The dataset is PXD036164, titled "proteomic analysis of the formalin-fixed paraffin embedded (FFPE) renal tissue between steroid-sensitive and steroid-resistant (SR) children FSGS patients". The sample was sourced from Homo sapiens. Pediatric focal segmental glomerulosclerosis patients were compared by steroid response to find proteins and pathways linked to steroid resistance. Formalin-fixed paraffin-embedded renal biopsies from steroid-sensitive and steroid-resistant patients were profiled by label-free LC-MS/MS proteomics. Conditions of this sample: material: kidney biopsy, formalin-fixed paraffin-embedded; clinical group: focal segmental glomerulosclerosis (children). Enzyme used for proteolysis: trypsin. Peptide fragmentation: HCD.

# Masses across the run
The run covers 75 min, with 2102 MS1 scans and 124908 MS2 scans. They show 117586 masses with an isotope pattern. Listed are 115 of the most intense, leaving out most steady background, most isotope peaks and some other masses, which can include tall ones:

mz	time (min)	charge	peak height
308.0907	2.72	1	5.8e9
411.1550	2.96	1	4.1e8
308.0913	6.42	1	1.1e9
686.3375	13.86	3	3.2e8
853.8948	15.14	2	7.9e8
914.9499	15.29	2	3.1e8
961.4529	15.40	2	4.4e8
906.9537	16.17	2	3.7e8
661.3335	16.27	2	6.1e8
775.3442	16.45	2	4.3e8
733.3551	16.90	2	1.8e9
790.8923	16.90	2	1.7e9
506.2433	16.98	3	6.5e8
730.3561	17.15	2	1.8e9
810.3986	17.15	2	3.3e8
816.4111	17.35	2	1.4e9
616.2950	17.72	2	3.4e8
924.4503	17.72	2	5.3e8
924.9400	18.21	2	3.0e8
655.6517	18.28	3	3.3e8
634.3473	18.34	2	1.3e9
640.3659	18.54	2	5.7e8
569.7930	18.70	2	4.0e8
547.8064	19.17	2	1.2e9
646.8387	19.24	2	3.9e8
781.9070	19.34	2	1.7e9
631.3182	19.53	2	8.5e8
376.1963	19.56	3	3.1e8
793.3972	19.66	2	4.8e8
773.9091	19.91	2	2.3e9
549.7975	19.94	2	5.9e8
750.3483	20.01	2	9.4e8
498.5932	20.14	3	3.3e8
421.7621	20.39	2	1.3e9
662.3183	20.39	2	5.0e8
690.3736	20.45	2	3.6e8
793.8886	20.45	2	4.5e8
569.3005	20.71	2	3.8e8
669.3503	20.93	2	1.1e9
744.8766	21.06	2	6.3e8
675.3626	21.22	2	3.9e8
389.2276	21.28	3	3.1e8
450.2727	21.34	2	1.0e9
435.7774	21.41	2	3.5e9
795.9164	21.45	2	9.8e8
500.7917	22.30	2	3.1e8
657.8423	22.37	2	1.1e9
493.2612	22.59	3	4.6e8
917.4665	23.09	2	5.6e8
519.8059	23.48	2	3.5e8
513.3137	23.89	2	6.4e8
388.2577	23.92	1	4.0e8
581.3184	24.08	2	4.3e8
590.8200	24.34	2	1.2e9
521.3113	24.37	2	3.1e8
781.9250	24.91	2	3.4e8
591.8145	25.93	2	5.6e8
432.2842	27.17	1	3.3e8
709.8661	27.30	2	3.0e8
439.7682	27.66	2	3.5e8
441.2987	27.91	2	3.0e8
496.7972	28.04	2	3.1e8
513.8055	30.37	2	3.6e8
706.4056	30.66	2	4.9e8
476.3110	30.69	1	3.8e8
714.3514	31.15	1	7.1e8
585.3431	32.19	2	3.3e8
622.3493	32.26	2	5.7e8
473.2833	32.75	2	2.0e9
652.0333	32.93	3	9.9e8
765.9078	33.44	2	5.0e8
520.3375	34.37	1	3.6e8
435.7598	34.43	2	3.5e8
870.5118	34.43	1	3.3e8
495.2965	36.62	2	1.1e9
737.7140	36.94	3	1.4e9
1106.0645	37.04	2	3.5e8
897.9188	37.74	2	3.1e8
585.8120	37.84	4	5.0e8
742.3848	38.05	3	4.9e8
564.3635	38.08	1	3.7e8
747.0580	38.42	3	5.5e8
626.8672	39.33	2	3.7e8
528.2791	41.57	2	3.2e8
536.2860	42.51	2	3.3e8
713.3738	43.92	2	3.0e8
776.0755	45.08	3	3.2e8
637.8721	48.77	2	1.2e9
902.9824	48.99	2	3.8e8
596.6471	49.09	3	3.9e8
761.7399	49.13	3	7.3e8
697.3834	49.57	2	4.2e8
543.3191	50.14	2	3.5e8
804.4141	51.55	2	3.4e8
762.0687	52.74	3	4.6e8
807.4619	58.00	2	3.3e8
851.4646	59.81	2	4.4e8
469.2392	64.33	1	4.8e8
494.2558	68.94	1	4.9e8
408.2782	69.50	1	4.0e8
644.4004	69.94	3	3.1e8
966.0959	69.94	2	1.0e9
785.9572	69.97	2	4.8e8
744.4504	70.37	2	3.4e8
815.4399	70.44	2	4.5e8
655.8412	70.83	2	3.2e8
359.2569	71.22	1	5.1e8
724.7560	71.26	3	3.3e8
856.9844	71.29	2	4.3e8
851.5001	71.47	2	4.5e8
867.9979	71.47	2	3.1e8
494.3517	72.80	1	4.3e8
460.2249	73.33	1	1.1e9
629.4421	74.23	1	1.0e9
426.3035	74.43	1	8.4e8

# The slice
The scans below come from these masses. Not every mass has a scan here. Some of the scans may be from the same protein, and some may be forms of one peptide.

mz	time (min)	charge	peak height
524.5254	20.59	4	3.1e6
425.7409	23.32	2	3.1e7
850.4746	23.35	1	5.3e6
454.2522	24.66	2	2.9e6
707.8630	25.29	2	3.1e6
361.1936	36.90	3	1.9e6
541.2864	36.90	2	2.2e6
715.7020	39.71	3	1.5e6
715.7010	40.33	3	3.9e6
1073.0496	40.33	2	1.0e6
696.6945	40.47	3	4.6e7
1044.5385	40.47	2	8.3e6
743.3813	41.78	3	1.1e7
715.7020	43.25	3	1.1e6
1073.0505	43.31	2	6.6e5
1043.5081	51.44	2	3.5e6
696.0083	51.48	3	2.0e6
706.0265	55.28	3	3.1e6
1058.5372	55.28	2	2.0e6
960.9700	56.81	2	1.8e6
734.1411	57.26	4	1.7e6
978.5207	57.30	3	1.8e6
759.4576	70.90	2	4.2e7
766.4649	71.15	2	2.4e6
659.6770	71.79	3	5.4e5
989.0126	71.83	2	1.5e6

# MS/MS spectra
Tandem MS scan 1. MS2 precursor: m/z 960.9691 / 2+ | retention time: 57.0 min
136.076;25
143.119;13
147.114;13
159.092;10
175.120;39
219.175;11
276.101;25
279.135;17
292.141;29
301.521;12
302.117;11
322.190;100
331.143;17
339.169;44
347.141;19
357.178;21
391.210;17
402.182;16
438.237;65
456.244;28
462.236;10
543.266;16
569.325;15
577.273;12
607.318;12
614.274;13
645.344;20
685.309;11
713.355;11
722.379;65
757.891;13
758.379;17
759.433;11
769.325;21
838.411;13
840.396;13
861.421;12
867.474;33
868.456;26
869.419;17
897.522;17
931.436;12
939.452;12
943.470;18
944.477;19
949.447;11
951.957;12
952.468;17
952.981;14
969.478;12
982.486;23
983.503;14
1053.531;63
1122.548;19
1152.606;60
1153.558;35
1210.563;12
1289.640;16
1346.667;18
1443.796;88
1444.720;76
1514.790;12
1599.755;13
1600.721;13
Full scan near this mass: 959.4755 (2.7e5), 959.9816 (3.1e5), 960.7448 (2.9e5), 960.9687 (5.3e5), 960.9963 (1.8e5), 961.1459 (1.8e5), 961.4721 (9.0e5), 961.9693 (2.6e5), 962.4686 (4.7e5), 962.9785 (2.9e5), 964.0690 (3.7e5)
Peak labels: 175.120 y1; 276.101 b3; 292.141 PGH internal; 322.190 y2; 347.141 GSMA internal; 391.210 PGHV internal; 577.273 PGHVAD internal; 607.318 y5; 645.344 y11(2+); 713.355 y13-H2O(2+); 722.379 y13(2+); 757.891 y14(2+); 769.325 b8; 867.474 y7; 951.957 p-H2O(2+); 982.486 y8; 1053.531 y9; 1152.606 y10; 1289.640 y11; 1346.667 y12; 1514.790 y14; 1599.755 b16
First choice: MGSMAPGHVADFLVADFR (prob. 99%)
Protein: Ketohexokinase (KHK, P50053)

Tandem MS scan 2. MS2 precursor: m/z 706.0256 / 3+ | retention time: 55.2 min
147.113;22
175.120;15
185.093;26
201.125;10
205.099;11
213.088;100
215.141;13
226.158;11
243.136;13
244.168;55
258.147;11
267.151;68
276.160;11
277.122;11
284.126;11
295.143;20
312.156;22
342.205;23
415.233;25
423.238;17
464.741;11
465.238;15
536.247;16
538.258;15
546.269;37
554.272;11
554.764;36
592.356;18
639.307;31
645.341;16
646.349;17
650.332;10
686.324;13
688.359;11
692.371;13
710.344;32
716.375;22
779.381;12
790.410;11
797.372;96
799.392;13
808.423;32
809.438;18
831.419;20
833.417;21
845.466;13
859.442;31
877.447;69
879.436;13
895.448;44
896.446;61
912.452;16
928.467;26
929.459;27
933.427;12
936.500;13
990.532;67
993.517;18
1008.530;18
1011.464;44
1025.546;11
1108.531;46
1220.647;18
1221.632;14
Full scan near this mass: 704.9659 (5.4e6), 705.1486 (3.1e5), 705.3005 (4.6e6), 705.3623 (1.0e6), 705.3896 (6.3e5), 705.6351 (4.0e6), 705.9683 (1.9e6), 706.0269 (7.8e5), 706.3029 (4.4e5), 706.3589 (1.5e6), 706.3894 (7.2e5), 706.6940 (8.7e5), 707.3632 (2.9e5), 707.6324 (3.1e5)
Peak labels: 147.113 y1; 185.093 PD-CO internal; 201.125 SL internal; 213.088 PD internal; 215.141 a2; 243.136 b2; 258.147 y2-H2O; 276.160 y2; 277.122 FE internal; 312.156 PDV internal; 342.205 b3; 538.258 y4; 554.764 y10(2+); 592.356 b5; 639.307 y5; 710.344 y6; 790.410 b7-H2O; 797.372 y7; 808.423 b7; 877.447 b8-H2O; 879.436 y16-NH3(2+); 895.448 b8; 896.446 y8; 928.467 y17-H2O(2+); 990.532 b9-H2O; 1008.530 b9; 1011.464 y9; 1108.531 y10; 1220.647 b11; 1221.632 y11
First choice: (+27.99)-TIVLHDTSLPDVSATDFEK (prob. 80%); another sequence or form (prob. 20%)
Protein: Ketohexokinase (KHK, P50053), if the peptide is right

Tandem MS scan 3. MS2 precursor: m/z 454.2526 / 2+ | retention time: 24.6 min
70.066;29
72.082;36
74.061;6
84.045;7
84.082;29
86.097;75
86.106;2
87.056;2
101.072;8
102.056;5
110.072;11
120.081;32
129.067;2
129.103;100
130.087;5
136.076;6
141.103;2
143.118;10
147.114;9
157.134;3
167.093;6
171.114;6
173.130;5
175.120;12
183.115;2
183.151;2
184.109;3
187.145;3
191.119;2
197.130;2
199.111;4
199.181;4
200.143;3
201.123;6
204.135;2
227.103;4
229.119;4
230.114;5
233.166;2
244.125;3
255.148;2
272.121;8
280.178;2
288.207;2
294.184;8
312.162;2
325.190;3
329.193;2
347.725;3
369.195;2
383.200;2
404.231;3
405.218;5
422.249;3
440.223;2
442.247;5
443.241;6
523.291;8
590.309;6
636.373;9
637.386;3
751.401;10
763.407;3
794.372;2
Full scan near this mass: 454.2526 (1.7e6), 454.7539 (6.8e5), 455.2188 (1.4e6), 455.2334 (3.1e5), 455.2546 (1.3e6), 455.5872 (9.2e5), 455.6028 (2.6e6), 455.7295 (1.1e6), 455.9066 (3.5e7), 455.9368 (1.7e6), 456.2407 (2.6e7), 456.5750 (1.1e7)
Peak labels: 72.082 imm V; 74.061 imm T; 84.045 imm Q-NH3; 84.082 imm K-NH3; 86.097 imm L/I; 101.072 imm Q; 120.081 imm F; 129.103 a1; 130.087 y1-NH3; 147.114 y1; 201.123 DL-CO internal; 229.119 DL internal; 230.114 TQ internal; 272.121 b2; 294.184 y2; 404.231 y3-H2O; 405.218 y3-NH3; 523.291 y4; 636.373 y5; 751.401 y6
First choice: (+57.02)-VDLTQFK (prob. 75%); another sequence or form (prob. 25%)
Protein: Ketohexokinase (KHK, P50053), if the peptide is right

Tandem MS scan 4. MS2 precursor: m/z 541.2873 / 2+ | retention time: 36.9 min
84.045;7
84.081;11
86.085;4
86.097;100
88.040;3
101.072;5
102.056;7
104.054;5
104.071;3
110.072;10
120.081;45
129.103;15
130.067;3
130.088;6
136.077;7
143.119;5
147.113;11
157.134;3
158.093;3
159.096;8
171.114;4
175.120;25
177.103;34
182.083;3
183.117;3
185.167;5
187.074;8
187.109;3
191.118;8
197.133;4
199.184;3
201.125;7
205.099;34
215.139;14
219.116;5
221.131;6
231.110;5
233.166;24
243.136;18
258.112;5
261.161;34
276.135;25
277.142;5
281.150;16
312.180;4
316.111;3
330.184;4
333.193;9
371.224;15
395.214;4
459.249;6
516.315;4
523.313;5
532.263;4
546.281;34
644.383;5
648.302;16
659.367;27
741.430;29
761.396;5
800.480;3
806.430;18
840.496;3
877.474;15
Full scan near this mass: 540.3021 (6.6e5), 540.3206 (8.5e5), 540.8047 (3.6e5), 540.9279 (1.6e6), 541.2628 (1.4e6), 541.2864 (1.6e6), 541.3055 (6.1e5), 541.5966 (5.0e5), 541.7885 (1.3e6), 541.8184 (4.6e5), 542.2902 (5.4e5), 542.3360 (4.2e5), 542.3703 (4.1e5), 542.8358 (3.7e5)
Peak labels: 86.097 imm L/I; 110.072 imm H; 120.081 imm F; 158.093 y1-NH3; 175.120 y1; 177.103 a2; 191.118 FA-CO internal; 201.125 IS internal; 205.099 b2; 219.116 FA internal; 233.166 FI-CO internal; 261.161 FI internal; 276.135 b3; 312.180 y2; 330.184 y5(2+); 459.249 y3; 546.281 y4; 659.367 y5; 806.430 y6; 877.474 y7
First choice: GFAFISFHR (prob. 99%)
Protein: Eukaryotic translation initiation factor 3 subunit G (EIF3G, O75821)

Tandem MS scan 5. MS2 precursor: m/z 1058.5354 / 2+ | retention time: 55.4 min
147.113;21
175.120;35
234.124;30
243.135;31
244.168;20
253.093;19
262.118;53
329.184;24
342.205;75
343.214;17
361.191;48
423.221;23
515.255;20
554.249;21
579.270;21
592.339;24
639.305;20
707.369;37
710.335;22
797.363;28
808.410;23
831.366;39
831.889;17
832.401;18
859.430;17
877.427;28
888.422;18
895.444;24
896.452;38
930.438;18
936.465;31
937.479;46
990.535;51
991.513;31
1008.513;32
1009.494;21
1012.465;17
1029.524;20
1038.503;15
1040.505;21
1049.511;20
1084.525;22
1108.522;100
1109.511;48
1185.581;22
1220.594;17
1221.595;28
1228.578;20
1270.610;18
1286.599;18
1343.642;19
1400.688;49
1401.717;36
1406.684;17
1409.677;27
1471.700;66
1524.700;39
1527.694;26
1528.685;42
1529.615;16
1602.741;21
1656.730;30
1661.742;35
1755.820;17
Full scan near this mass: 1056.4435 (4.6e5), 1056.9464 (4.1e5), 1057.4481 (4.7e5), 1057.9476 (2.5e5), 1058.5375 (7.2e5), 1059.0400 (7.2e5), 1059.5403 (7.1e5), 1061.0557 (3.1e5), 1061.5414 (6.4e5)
Peak labels: 147.113 y1; 243.135 b2; 253.093 HD internal; 342.205 b3; 423.221 y3; 592.339 b5; 639.305 y5; 707.369 b6; 710.335 y6; 797.363 y7; 808.410 b7; 877.427 b8-H2O; 895.444 b8; 896.452 y8; 937.479 y17(2+); 990.535 b9-H2O; 1049.511 p-H2O(2+); 1108.522 y10; 1220.594 b11; 1221.595 y11; 1409.677 y13; 1524.700 y14; 1661.742 y15
First choice: (+27.99)-TIVLHDTSLPDVSATDFEK (prob. 85%); another sequence or form (prob. 15%)
Protein: Ketohexokinase (KHK, P50053)

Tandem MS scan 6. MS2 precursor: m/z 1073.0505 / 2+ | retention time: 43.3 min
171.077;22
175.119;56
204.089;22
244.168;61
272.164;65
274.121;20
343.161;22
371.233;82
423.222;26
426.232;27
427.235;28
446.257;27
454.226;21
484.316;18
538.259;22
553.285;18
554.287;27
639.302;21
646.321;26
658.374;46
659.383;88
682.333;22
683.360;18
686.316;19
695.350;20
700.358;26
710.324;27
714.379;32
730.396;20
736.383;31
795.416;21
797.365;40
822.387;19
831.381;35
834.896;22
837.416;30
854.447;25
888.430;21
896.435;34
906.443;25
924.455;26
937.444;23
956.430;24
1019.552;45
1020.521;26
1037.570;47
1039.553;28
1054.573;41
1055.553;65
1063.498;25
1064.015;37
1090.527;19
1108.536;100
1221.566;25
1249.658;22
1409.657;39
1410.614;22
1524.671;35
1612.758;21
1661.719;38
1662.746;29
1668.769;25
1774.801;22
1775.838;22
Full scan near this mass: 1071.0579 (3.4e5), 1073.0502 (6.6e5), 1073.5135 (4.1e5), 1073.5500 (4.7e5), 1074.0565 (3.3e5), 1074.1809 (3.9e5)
Relative to scan 5, this peptide measures about 29.03 Da heavier. The peaks in common include that scan's y3, y5, y6, y7, y8, y10 and y13. Moved by the same mass: scan 5's b2 to 272.164, b3 to 371.233.
Peak labels: 244.168 a2; 272.164 b2; 371.233 b3; 423.222 y3; 484.316 b4; 538.259 y4; 639.302 y5; 646.321 y12-NH3(2+); 710.324 y6; 795.416 b15-H2O(2+); 797.365 y7; 822.387 y15-H2O(2+); 831.381 y15(2+); 896.435 y8; 937.444 y17(2+); 1019.552 b9-H2O; 1037.570 b9; 1064.015 p-H2O(2+); 1090.527 y10-H2O; 1108.536 y10; 1249.658 b11; 1409.657 y13
First choice: (+57.02)-TIVLHDTSLPDVSATDFEK (prob. 55%); another sequence or form (prob. 45%)
Protein: Ketohexokinase (KHK, P50053), if the peptide is right

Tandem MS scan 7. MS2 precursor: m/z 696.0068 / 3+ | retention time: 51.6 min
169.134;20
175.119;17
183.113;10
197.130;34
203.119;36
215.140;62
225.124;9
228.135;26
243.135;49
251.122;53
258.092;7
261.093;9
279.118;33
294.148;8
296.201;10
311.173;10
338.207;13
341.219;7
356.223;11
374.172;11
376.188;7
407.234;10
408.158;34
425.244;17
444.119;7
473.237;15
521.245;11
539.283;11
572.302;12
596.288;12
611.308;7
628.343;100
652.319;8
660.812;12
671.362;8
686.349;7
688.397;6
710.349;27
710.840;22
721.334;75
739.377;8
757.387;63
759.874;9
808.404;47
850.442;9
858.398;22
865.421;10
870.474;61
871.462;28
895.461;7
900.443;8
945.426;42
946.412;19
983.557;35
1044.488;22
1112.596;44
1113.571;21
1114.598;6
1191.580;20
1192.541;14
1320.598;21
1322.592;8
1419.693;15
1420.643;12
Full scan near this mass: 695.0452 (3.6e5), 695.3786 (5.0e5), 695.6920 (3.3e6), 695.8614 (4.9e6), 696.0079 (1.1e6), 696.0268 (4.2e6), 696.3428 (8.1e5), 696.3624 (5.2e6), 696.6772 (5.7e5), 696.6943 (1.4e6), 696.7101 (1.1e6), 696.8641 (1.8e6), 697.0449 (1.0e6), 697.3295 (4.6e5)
Peak labels: 228.135 b3; 341.219 b4; 473.237 y5; 671.362 b7; 900.443 y10
First choice: GAVLVC(+57.02)AWAEEGADALGPDGK (prob. 90%)
Protein: Ketohexokinase (KHK, P50053)
Probable co-eluting peptide: FMELLEPLNER (2+, m/z 695.86): 175.119 y1; 279.118 b2; 408.158 b3; 521.245 b4; 628.343 y5; 757.387 y6; 870.474 y7; 983.557 y8; 1112.596 y9

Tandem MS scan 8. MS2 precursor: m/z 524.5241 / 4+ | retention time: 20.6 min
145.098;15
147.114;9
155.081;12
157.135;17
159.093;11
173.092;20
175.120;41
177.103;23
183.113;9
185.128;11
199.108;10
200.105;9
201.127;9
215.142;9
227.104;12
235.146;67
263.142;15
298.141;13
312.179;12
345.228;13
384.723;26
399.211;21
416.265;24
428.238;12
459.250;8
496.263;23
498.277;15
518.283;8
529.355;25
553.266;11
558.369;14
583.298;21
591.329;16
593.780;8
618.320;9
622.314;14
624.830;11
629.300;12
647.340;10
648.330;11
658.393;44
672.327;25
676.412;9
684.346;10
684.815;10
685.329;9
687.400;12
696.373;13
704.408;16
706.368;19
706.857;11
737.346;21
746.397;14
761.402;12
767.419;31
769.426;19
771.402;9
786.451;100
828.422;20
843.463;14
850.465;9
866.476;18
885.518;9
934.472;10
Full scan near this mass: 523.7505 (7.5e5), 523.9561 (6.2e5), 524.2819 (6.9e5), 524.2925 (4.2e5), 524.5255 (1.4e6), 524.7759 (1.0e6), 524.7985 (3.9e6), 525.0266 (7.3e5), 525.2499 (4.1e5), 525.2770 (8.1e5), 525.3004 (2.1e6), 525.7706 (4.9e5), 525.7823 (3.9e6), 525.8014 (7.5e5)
Peak labels: 145.098 a2; 155.081 b2-H2O; 173.092 b2; 175.120 y1; 200.105 y3(2+); 298.141 PEA internal; 312.179 y2; 399.211 y3; 496.263 y4; 553.266 b6-H2O; 583.298 y5; 624.830 y12(2+); 684.346 b7; 696.373 y6; 706.368 y13(2+); 767.419 y7; 866.476 y8
First choice: TATPEAIYGTSHVAISPSHR (prob. 99%)
Protein: Leucine--tRNA ligase, mitochondrial (LARS2, Q15031)

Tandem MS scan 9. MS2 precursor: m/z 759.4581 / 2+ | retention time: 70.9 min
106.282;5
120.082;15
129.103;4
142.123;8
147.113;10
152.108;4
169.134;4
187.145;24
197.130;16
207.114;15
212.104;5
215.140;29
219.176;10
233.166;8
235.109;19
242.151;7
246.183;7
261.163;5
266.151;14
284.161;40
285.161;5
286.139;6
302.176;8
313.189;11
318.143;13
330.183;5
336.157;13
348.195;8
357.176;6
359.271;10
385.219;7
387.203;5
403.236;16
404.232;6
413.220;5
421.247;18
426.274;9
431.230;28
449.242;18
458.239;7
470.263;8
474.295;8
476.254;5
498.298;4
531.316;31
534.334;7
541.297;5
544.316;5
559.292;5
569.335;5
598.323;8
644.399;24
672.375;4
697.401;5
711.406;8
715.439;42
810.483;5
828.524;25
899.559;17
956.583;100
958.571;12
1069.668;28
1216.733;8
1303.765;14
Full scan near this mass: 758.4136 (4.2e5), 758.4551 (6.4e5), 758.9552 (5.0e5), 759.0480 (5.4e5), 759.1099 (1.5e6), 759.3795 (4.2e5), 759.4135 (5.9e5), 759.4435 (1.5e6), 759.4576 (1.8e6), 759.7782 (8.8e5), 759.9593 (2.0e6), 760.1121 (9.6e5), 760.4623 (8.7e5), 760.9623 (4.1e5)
Peak labels: 120.082 imm F; 129.103 y1-H2O; 147.113 y1; 187.145 a2; 197.130 b2-H2O; 207.114 SF-CO internal; 215.140 b2; 233.166 FI-CO internal; 235.109 SF internal; 242.151 IGA internal; 246.183 y2; 261.163 FI internal; 284.161 b3-H2O; 286.139 IGD internal; 302.176 b3; 313.189 GAIA internal; 330.183 SFI-H2O internal; 336.157 TSF internal; 348.195 SFI internal; 357.176 AIGD internal; 359.271 y3; 421.247 a4; 431.230 b4-H2O; 449.242 b4; 474.295 y4; 531.316 y5; 544.316 b5-H2O; 644.399 y6; 672.375 b7-H2O; 715.439 y7; 828.524 y8; 899.559 y9; 956.583 y10; 1069.668 y11; 1216.733 y12; 1303.765 y13
First choice: LTSFIGAIAIGDLVK (prob. 99%)
Protein: T-complex protein 1 subunit beta (CCT2, P78371)

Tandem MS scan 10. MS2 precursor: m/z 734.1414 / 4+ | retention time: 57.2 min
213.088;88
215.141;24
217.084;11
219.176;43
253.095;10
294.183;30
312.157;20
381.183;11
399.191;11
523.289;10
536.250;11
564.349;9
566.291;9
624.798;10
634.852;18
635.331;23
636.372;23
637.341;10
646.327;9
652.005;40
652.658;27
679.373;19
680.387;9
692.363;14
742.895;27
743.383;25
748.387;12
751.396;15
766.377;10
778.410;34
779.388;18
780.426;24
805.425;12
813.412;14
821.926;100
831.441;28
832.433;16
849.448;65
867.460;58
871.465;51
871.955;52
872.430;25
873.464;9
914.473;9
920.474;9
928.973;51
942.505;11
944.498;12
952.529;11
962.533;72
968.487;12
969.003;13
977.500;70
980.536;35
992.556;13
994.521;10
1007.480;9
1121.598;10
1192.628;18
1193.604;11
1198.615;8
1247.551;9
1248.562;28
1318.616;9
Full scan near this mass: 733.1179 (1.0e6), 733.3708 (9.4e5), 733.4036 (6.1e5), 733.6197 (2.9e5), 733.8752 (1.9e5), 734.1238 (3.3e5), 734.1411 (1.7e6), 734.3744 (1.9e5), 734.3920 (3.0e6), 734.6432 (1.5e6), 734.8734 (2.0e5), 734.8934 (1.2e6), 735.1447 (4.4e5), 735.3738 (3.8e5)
Peak labels: 213.088 PD internal; 215.141 b2; 217.084 DT internal; 253.095 HD internal; 294.183 y2; 312.157 PDV internal; 399.191 PDVS internal; 523.289 y4; 564.349 b5; 634.852 y10(2+); 636.372 y5; 637.341 b12-H2O(2+); 652.005 y17(3+); 679.373 b6; 692.363 y11(2+); 742.895 y12(2+); 751.396 y6; 778.410 y13(2+); 780.426 b7; 813.412 y14-NH3(2+); 821.926 y14(2+); 849.448 b8-H2O; 867.460 b8; 871.465 y15(2+); 920.474 y16-NH3(2+); 928.973 y16(2+); 962.533 b9-H2O; 968.487 y17-H2O(2+); 969.003 y17-NH3(2+); 977.500 y17(2+); 980.536 b9; 1192.628 b11
First choice: TIVLHDTSLPDVSATDFEK(+14.02)VDLTQFK (prob. 65%); TIVLHDTSLPDVSATDFE(+14.02)KVDLTQFK (prob. 20%); another sequence or form (prob. 15%)
The site of the modification is ambiguous.
Protein: Ketohexokinase (KHK, P50053)

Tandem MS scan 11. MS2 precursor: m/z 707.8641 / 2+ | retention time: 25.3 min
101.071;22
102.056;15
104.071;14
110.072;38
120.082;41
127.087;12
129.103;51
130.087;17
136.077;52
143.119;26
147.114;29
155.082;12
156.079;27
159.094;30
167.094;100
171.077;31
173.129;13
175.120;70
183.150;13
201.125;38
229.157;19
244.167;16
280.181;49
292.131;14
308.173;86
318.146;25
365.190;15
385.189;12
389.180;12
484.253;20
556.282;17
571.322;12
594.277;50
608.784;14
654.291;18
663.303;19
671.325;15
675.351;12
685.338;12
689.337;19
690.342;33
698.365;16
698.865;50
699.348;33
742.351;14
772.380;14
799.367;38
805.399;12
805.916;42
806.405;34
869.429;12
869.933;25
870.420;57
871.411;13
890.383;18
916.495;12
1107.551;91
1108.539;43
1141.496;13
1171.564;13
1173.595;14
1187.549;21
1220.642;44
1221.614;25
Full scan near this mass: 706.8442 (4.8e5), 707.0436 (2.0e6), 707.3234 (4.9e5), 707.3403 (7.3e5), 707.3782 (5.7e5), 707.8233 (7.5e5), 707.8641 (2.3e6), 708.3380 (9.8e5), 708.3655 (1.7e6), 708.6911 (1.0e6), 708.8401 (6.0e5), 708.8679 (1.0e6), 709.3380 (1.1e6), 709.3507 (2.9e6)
Peak labels: 101.071 imm Q; 102.056 imm E; 110.072 imm H; 120.082 imm F; 167.094 a1; 175.120 y1; 280.181 a2; 308.173 b2; 365.190 b3; 698.865 p-H2O(2+); 699.348 p-NH3(2+); 1107.551 y10; 1220.642 y11
First choice: H(+57.02)LGFQSAEEALR (prob. 30%); another sequence or form (prob. 70%)
Protein: Ketohexokinase (KHK, P50053), if the peptide is right

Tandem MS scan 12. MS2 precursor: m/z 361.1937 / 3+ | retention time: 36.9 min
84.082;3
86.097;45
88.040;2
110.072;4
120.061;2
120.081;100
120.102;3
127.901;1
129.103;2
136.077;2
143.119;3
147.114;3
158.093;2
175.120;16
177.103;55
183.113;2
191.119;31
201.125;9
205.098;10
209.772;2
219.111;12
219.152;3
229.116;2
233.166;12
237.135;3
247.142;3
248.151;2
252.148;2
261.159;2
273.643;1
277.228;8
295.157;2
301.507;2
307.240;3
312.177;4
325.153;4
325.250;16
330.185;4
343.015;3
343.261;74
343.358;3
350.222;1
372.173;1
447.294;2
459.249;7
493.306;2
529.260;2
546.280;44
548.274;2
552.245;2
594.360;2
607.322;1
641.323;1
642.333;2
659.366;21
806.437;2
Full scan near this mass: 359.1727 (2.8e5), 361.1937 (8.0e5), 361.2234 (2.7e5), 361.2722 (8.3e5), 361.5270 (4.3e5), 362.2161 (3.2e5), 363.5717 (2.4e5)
Same neutral mass as scan 4, at another charge and at about the same time. The peaks in common include scan 4's b2, y1, y2, y3, y4, y5, y5(2+) and y6.
Peak labels: 86.097 imm L/I; 110.072 imm H; 120.081 imm F; 158.093 y1-NH3; 175.120 y1; 177.103 a2; 183.113 IS-H2O internal; 201.125 IS internal; 205.098 b2; 233.166 FI-CO internal; 261.159 FI internal; 273.643 y4(2+); 295.157 y2-NH3; 312.177 y2; 330.185 y5(2+); 459.249 y3; 529.260 y4-NH3; 546.280 y4; 642.333 y5-NH3; 659.366 y5; 806.437 y6
First choice: GFAFISFHR (prob. 99%)
Protein: Eukaryotic translation initiation factor 3 subunit G (EIF3G, O75821)

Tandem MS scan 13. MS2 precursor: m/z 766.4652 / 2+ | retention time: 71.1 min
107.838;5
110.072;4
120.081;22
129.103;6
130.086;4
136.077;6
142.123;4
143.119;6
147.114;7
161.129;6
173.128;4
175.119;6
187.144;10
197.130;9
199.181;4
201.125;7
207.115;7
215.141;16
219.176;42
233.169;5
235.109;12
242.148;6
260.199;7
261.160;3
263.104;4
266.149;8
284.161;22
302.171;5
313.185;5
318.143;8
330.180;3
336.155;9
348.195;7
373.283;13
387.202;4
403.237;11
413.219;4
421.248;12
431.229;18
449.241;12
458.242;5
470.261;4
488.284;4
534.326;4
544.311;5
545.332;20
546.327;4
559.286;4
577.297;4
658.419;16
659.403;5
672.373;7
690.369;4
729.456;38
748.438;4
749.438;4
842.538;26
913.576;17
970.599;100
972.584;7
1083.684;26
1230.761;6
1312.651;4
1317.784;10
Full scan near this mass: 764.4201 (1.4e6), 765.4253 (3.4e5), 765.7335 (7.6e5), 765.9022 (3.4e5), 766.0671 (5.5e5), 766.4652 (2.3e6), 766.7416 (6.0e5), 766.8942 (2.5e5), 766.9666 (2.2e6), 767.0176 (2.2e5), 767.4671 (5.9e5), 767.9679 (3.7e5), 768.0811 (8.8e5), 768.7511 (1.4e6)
Peak labels: none
First choice: no confident match

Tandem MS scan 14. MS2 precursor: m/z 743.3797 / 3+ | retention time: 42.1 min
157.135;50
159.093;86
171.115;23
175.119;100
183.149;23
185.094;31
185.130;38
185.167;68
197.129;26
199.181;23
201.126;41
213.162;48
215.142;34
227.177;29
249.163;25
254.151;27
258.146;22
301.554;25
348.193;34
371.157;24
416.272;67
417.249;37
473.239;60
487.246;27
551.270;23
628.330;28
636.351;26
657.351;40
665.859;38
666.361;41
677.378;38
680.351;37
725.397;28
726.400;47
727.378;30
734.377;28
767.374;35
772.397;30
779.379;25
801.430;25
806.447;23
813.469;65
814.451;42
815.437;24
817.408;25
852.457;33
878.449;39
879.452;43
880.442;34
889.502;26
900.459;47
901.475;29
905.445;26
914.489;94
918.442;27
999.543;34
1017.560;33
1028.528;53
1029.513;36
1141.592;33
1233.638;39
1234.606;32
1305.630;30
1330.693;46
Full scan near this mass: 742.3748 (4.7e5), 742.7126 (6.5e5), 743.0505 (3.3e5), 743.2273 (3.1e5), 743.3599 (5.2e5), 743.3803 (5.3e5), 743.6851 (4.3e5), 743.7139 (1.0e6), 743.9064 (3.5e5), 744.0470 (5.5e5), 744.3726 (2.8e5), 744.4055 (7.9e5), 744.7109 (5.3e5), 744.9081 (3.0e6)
Peak labels: 159.093 imm W; 254.151 b3-NH3; 473.239 y5; 657.351 y7; 725.397 b7-NH3; 772.397 y8; 813.469 b8; 878.449 b17(2+); 900.459 y10; 999.543 b9; 1029.513 y11
First choice: K(+14.02)GAVLVC(+57.02)AWAEEGADALGPDGK (prob. 35%); another sequence or form (prob. 65%)
Protein: Ketohexokinase (KHK, P50053), if the peptide is right

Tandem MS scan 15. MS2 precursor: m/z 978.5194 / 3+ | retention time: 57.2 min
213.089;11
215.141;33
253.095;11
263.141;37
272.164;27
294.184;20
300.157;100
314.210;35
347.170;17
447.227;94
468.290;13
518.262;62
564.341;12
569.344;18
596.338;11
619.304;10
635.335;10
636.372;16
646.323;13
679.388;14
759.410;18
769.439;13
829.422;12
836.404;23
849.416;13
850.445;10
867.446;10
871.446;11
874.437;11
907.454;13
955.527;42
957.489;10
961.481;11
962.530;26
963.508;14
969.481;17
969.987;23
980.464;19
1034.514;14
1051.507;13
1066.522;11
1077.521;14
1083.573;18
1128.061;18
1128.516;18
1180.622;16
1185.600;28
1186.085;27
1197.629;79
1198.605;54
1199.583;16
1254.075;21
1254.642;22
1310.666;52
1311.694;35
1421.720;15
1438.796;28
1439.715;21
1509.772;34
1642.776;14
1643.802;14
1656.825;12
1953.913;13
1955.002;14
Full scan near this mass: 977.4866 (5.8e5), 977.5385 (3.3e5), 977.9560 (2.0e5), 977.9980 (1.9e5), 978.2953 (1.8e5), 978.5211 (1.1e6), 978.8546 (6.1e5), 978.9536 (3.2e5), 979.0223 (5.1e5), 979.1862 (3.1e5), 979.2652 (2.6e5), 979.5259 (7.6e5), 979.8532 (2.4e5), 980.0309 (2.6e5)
Peak labels: 215.141 b2; 294.184 y2; 314.210 b3; 564.341 b5; 636.372 y5; 679.388 b6; 867.446 b8; 871.446 y15(2+); 962.530 b9-H2O; 1083.573 b20-NH3(2+); 1128.061 y20(2+); 1185.600 y21(2+); 1197.629 b22-NH3(2+); 1310.666 y23(2+); 1311.694 b24-H2O(2+)
First choice: TIVLHDTSLPDVSATDFEK(+14.02)VDLTQFK (prob. 20%); TIVLHDTSLPDVSATDFE(+14.02)KVDLTQFK (prob. 5%); TIVLHDTSLPDVSATDFEKVD(+14.02)LTQFK (prob. 5%); TIVLHDTSLPDVSATD(+14.02)FEKVDLTQFK (prob. 5%); another sequence or form (prob. 65%)
The site of the modification is ambiguous.
Protein: Ketohexokinase (KHK, P50053), if the peptide is right

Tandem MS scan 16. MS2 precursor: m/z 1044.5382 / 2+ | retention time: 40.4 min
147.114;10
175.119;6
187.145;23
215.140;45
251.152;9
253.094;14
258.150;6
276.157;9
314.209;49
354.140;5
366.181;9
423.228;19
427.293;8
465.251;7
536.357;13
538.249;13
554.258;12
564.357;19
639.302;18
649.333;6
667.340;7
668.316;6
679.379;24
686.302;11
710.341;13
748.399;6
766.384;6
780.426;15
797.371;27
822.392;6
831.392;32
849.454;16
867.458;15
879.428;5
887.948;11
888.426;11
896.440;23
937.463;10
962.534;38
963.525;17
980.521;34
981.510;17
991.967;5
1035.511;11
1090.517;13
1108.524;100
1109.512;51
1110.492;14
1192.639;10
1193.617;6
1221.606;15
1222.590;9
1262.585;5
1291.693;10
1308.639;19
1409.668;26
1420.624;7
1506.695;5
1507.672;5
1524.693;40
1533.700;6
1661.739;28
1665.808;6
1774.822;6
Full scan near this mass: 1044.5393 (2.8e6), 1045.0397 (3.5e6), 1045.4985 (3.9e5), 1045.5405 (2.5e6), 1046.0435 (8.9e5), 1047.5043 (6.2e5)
Against scan 5, this peptide measures about 27.99 Da lighter. The peaks in common include that scan's y6, y7, y8, y10, y11, y13, y14 and y17(2+). Moved by the same mass: scan 5's b2 to 215.140, b3 to 314.209, b5 to 564.357, b6 to 679.379, b7 to 780.426.
Peak labels: 147.114 y1; 187.145 a2; 215.140 b2; 251.152 LH internal; 253.094 HD internal; 258.150 y2-H2O; 276.157 y2; 314.209 b3; 354.140 HDT internal; 366.181 LHD internal; 423.228 y3; 427.293 b4; 465.251 VLHD internal; 536.357 a5; 538.249 y4; 564.357 b5; 639.302 y5; 679.379 b6; 710.341 y6; 780.426 b7; 797.371 y7; 822.392 y15-H2O(2+); 831.392 y15(2+); 849.454 b8-H2O; 867.458 b8; 879.428 y16-NH3(2+); 896.440 y8; 937.463 y17(2+); 962.534 b9-H2O; 1035.511 p-H2O(2+); 1090.517 y10-H2O; 1108.524 y10; 1192.639 b11; 1221.606 y11; 1291.693 b12; 1308.639 y12; 1409.668 y13; 1506.695 y14-H2O; 1507.672 y14-NH3; 1524.693 y14
First choice: TIVLHDTSLPDVSATDFEK (prob. 99%)
Protein: Ketohexokinase (KHK, P50053)

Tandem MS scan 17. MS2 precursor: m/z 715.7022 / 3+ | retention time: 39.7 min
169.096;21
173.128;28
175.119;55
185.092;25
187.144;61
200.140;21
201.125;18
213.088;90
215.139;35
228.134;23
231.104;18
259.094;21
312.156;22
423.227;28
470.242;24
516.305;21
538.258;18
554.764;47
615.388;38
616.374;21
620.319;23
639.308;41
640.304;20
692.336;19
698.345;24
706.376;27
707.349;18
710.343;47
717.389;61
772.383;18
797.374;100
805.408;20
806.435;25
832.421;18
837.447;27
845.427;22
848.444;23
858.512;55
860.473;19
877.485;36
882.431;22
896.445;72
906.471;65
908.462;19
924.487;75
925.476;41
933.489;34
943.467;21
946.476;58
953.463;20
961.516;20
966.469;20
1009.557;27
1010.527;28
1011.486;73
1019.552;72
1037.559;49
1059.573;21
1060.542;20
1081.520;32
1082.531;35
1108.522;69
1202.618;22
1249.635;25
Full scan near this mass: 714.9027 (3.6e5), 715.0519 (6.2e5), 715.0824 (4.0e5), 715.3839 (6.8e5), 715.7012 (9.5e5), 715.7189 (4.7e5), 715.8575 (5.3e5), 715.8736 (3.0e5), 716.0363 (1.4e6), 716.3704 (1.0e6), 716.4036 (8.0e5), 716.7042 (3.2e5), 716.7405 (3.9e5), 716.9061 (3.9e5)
Against scan 16, the neutral mass is about 57.02 Da heavier. Shared peaks include that scan's b2, y3, y4, y5, y6, y7, y8 and y10. Moved by the same mass: that scan's b7 to 837.447, b8 to 924.487, b11 to 1249.635.
Peak labels: 187.144 a2; 215.139 b2; 312.156 PDV internal; 423.227 y3; 538.258 y4; 554.764 y10(2+); 639.308 y5; 692.336 y6-H2O; 710.343 y6; 797.374 y7; 837.447 b7; 896.445 y8; 906.471 b8-H2O; 924.487 b8; 1011.486 y9; 1019.552 b9-H2O; 1037.559 b9; 1108.522 y10; 1249.635 b11
First choice: TIVLH(+57.02)DTSLPDVSATDFEK (prob. 65%); TIVLHD(+57.02)TSLPDVSATDFEK (prob. 5%); another sequence or form (prob. 30%)
The site of the modification is ambiguous.
Protein: Ketohexokinase (KHK, P50053), if the peptide is right

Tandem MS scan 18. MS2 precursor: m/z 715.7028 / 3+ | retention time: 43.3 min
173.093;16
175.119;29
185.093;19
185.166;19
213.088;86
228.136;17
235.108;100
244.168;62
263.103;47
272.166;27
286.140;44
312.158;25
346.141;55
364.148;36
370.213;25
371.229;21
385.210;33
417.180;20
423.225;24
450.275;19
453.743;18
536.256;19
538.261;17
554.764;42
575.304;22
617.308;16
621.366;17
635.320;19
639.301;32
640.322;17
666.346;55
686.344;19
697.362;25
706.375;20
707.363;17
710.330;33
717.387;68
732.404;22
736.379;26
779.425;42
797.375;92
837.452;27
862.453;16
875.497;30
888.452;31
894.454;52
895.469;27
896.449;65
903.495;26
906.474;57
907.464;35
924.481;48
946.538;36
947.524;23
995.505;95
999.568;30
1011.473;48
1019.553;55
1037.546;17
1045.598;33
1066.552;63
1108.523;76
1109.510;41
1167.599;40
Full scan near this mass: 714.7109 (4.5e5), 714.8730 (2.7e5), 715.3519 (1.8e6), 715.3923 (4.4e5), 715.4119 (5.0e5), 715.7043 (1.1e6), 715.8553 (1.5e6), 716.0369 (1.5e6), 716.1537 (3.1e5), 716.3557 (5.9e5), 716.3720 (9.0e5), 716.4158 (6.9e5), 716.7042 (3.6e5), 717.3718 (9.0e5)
Compared with scan 16, this peptide measures about 57.02 Da heavier. The peaks in common include that scan's y3, y4, y5, y6, y7, y8 and y10. Shifted by that mass: scan 16's b3 to 371.229, b7 to 837.452, b8 to 924.481.
Peak labels: 244.168 a2; 312.158 PDV internal; 371.229 b3; 423.225 y3; 453.743 b8-H2O(2+); 538.261 y4; 554.764 y10(2+); 621.366 b5; 639.301 y5; 710.330 y6; 797.375 y7; 837.452 b7; 896.449 y8; 906.474 b8-H2O; 924.481 b8; 1011.473 y9; 1019.553 b9-H2O; 1037.546 b9; 1108.523 y10
First choice: (+57.02)-TIVLHDTSLPDVSATDFEK (prob. 55%); another sequence or form (prob. 45%)
Protein: Ketohexokinase (KHK, P50053), if the peptide is right

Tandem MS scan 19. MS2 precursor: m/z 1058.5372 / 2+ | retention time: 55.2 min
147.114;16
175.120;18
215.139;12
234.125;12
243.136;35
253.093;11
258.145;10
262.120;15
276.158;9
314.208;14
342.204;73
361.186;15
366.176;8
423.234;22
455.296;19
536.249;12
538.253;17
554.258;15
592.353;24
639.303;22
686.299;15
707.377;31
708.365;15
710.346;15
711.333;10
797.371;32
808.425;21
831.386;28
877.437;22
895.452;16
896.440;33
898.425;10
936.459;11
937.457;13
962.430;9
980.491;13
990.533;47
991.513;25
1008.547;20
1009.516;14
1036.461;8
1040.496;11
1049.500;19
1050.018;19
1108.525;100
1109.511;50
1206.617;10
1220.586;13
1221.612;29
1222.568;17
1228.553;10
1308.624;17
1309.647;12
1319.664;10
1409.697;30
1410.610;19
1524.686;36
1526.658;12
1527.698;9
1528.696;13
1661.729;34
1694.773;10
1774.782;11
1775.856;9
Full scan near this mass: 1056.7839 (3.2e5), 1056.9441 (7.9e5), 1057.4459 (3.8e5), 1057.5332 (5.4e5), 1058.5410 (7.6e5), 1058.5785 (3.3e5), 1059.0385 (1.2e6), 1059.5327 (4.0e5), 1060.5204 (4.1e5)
Same precursor as scan 5 and at about the same time. Recurring here: scan 5's y6, y7, y8, y10, y11, y13, y14 and y17(2+).
Peak labels: 147.114 y1; 215.139 a2; 243.136 b2; 253.093 HD internal; 258.145 y2-H2O; 276.158 y2; 314.208 a3; 342.204 b3; 423.234 y3; 455.296 b4; 538.253 y4; 592.353 b5; 639.303 y5; 707.377 b6; 710.346 y6; 797.371 y7; 808.425 b7; 831.386 y15(2+); 877.437 b8-H2O; 895.452 b8; 896.440 y8; 937.457 y17(2+); 990.533 b9-H2O; 1008.547 b9; 1050.018 p-NH3(2+); 1108.525 y10; 1221.612 y11; 1308.624 y12; 1409.697 y13; 1524.686 y14
First choice: (+27.99)-TIVLHDTSLPDVSATDFEK (prob. 90%)
Protein: Ketohexokinase (KHK, P50053)

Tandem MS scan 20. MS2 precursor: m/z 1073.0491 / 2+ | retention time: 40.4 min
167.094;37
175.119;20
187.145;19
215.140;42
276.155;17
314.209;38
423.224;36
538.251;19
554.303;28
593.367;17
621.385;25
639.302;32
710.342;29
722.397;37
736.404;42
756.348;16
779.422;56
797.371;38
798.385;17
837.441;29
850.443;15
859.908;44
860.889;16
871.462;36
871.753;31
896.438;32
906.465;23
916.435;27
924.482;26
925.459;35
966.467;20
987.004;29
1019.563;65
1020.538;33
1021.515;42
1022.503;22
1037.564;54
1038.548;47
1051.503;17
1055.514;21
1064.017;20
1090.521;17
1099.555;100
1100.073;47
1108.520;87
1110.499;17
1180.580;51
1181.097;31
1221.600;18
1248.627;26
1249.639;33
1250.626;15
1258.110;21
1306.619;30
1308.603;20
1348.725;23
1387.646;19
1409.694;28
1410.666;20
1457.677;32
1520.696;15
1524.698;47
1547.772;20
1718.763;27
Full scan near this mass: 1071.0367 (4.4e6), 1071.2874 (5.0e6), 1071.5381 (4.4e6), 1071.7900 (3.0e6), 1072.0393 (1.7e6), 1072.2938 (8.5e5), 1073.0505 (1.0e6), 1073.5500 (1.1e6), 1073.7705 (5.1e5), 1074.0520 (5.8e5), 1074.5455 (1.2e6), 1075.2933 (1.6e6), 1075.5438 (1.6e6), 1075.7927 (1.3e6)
Compared with scan 16, this peptide measures about 57.02 Da heavier. Recurring here: scan 16's y5, y6, y7, y8, y10, y11, y13 and y14. Shifted by that mass: scan 16's b6 to 736.404, b7 to 837.441, b8 to 924.482, b11 to 1249.639, b12 to 1348.725.
Peak labels: 187.145 a2; 215.140 b2; 276.155 y2; 314.209 b3; 423.224 y3; 538.251 y4; 639.302 y5; 710.342 y6; 736.404 b6; 797.371 y7; 837.441 b7; 859.908 y15(2+); 896.438 y8; 906.465 b8-H2O; 916.435 y16(2+); 924.482 b8; 1019.563 b9-H2O; 1022.503 y18(2+); 1037.564 b9; 1064.017 p-H2O(2+); 1090.521 y10-H2O; 1108.520 y10; 1221.600 y11; 1249.639 b11; 1348.725 b12; 1409.694 y13; 1524.698 y14; 1718.763 y15
First choice: TIVLH(+57.02)DTSLPDVSATDFEK (prob. 90%)
Protein: Ketohexokinase (KHK, P50053)

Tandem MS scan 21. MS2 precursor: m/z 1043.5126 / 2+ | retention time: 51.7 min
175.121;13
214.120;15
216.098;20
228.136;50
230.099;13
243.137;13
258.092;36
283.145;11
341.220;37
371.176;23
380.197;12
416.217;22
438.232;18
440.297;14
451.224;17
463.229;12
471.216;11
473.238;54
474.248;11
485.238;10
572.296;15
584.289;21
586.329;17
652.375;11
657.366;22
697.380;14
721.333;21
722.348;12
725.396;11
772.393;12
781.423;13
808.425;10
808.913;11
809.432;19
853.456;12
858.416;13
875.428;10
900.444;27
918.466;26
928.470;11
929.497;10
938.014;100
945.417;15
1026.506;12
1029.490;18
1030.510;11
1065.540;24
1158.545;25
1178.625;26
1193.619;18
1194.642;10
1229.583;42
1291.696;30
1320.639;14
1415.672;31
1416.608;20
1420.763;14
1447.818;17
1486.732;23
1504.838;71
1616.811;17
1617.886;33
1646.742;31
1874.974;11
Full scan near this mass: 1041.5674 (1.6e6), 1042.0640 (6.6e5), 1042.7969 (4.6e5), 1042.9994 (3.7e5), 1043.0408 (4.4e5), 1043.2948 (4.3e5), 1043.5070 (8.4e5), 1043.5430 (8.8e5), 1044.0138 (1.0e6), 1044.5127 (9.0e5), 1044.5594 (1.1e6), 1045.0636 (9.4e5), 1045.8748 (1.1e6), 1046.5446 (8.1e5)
The same neutral mass as scan 7, in a different charge state and at about the same time. Recurring here: scan 7's b3, b4, y5 and y10.
Peak labels: 228.136 b3; 341.220 b4; 416.217 y4; 440.297 b5; 473.238 y5; 586.329 y6; 657.366 y7; 772.393 y8; 900.444 y10; 928.470 b9; 1029.490 y11; 1158.545 y12; 1229.583 y13; 1415.672 y14; 1646.742 y16
First choice: GAVLVC(+57.02)AWAEEGADALGPDGK (prob. 99%)
Protein: Ketohexokinase (KHK, P50053)

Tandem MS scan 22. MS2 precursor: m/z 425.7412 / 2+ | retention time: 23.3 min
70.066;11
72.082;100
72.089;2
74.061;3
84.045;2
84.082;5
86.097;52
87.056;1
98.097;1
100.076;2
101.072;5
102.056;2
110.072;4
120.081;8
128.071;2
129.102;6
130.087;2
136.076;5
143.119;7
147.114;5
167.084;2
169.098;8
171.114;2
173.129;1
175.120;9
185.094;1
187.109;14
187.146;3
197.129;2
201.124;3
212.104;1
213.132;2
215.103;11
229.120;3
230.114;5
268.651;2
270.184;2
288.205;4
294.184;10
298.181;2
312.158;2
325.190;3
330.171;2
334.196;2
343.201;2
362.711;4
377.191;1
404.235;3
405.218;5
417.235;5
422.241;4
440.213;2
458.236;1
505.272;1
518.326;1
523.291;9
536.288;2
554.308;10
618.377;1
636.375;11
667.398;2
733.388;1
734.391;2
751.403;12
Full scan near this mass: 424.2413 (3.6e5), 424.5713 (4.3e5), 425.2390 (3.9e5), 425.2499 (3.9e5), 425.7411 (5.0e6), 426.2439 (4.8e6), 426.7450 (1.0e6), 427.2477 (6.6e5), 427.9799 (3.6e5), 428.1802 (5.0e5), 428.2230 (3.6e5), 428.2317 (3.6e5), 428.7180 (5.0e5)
Peak labels: 72.082 imm V; 74.061 imm T; 84.045 imm Q-NH3; 84.082 imm K-NH3; 86.097 imm L/I; 101.072 imm Q; 120.081 imm F; 129.102 y1-H2O; 130.087 y1-NH3; 147.114 y1; 187.109 a2; 201.124 DL-CO internal; 212.104 TQ-H2O internal; 215.103 b2; 229.120 DL internal; 230.114 TQ internal; 294.184 y2; 325.190 LTQ-H2O internal; 343.201 LTQ internal; 405.218 y3-NH3; 422.241 y3; 523.291 y4; 636.375 y5; 733.388 y6-H2O; 751.403 y6
First choice: VDLTQFK (prob. 99%)
Protein: Ketohexokinase (KHK, P50053)

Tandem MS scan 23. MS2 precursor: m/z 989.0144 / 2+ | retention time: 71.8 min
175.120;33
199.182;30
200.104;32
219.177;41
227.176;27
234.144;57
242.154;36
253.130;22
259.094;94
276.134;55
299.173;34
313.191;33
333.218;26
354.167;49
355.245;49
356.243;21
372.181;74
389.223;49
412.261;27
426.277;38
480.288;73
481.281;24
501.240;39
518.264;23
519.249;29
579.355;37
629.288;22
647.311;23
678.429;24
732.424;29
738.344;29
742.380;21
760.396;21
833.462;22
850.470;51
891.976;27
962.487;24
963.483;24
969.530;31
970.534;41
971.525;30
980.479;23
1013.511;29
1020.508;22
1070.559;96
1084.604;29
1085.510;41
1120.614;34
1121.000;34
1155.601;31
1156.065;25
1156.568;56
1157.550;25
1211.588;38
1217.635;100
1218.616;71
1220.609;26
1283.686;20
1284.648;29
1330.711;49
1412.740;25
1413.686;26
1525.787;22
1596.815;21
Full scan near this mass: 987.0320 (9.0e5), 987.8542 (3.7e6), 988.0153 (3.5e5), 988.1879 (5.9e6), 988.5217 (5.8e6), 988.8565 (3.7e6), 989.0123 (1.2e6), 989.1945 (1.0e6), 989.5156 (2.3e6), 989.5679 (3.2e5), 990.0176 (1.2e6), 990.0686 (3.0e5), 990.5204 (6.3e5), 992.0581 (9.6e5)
Peak labels: 234.144 y2; 242.154 QL internal; 259.094 b2; 276.134 FQ internal; 333.218 y3; 354.167 b3-H2O; 372.181 b3; 389.223 LFQ internal; 480.288 y4; 501.240 b4-H2O; 518.264 ELFQ internal; 519.249 b4; 579.355 y5; 629.288 b5-H2O; 647.311 b5; 678.429 y6; 742.380 b6-H2O; 760.396 b6; 833.462 y8-NH3; 850.470 y8; 1070.559 y10; 1217.635 y11; 1330.711 y12
First choice: EELFQLFGYGDVVFVSK (prob. 99%)
Protein: Ketohexokinase (KHK, P50053)

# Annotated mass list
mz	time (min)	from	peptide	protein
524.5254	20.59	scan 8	TATPEAIYGTSHVAISPSHR	LARS2
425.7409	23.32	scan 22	VDLTQFK	KHK
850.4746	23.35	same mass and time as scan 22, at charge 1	VDLTQFK	KHK
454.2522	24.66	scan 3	(+57.02)-VDLTQFK (uncertain)	KHK, if the peptide is right
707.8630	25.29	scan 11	H(+57.02)LGFQSAEEALR (only a guess)	KHK, if the peptide is right
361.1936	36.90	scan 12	GFAFISFHR	EIF3G
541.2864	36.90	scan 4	GFAFISFHR	EIF3G
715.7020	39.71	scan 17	TIVLH(+57.02)DTSLPDVSATDFEK (uncertain)	KHK, if the peptide is right
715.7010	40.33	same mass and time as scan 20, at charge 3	TIVLH(+57.02)DTSLPDVSATDFEK	KHK
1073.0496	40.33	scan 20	TIVLH(+57.02)DTSLPDVSATDFEK	KHK
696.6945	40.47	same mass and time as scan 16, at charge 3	TIVLHDTSLPDVSATDFEK	KHK
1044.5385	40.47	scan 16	TIVLHDTSLPDVSATDFEK	KHK
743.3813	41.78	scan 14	K(+14.02)GAVLVC(+57.02)AWAEEGADALGPDGK (only a guess)	KHK, if the peptide is right
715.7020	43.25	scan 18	(+57.02)-TIVLHDTSLPDVSATDFEK (uncertain)	KHK, if the peptide is right
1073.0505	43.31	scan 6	(+57.02)-TIVLHDTSLPDVSATDFEK (uncertain)	KHK, if the peptide is right
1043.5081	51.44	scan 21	GAVLVC(+57.02)AWAEEGADALGPDGK	KHK
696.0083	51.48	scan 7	GAVLVC(+57.02)AWAEEGADALGPDGK	KHK
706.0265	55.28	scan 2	(+27.99)-TIVLHDTSLPDVSATDFEK (uncertain)	KHK, if the peptide is right
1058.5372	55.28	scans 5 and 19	(+27.99)-TIVLHDTSLPDVSATDFEK	KHK
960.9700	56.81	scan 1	MGSMAPGHVADFLVADFR	KHK
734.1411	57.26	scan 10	TIVLHDTSLPDVSATDFEK(+14.02)VDLTQFK (site uncertain)	KHK
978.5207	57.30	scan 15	TIVLHDTSLPDVSATDFEK(+14.02)VDLTQFK (only a guess)	KHK, if the peptide is right
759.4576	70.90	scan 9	LTSFIGAIAIGDLVK	CCT2
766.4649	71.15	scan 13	unknown	-
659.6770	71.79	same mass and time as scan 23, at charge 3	EELFQLFGYGDVVFVSK	KHK
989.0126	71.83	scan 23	EELFQLFGYGDVVFVSK	KHK

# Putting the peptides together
- Scans 1, 5, 7, 10, 16, 19, 20, 21, 22 and 23: 6 peptides of Ketohexokinase (KHK, P50053). These scans cover residues 60-77, 109-134, 177-193 and 218-238 of its 298 residues. Scans 2, 3, 6, 11, 14, 15, 17 and 18 may belong here too.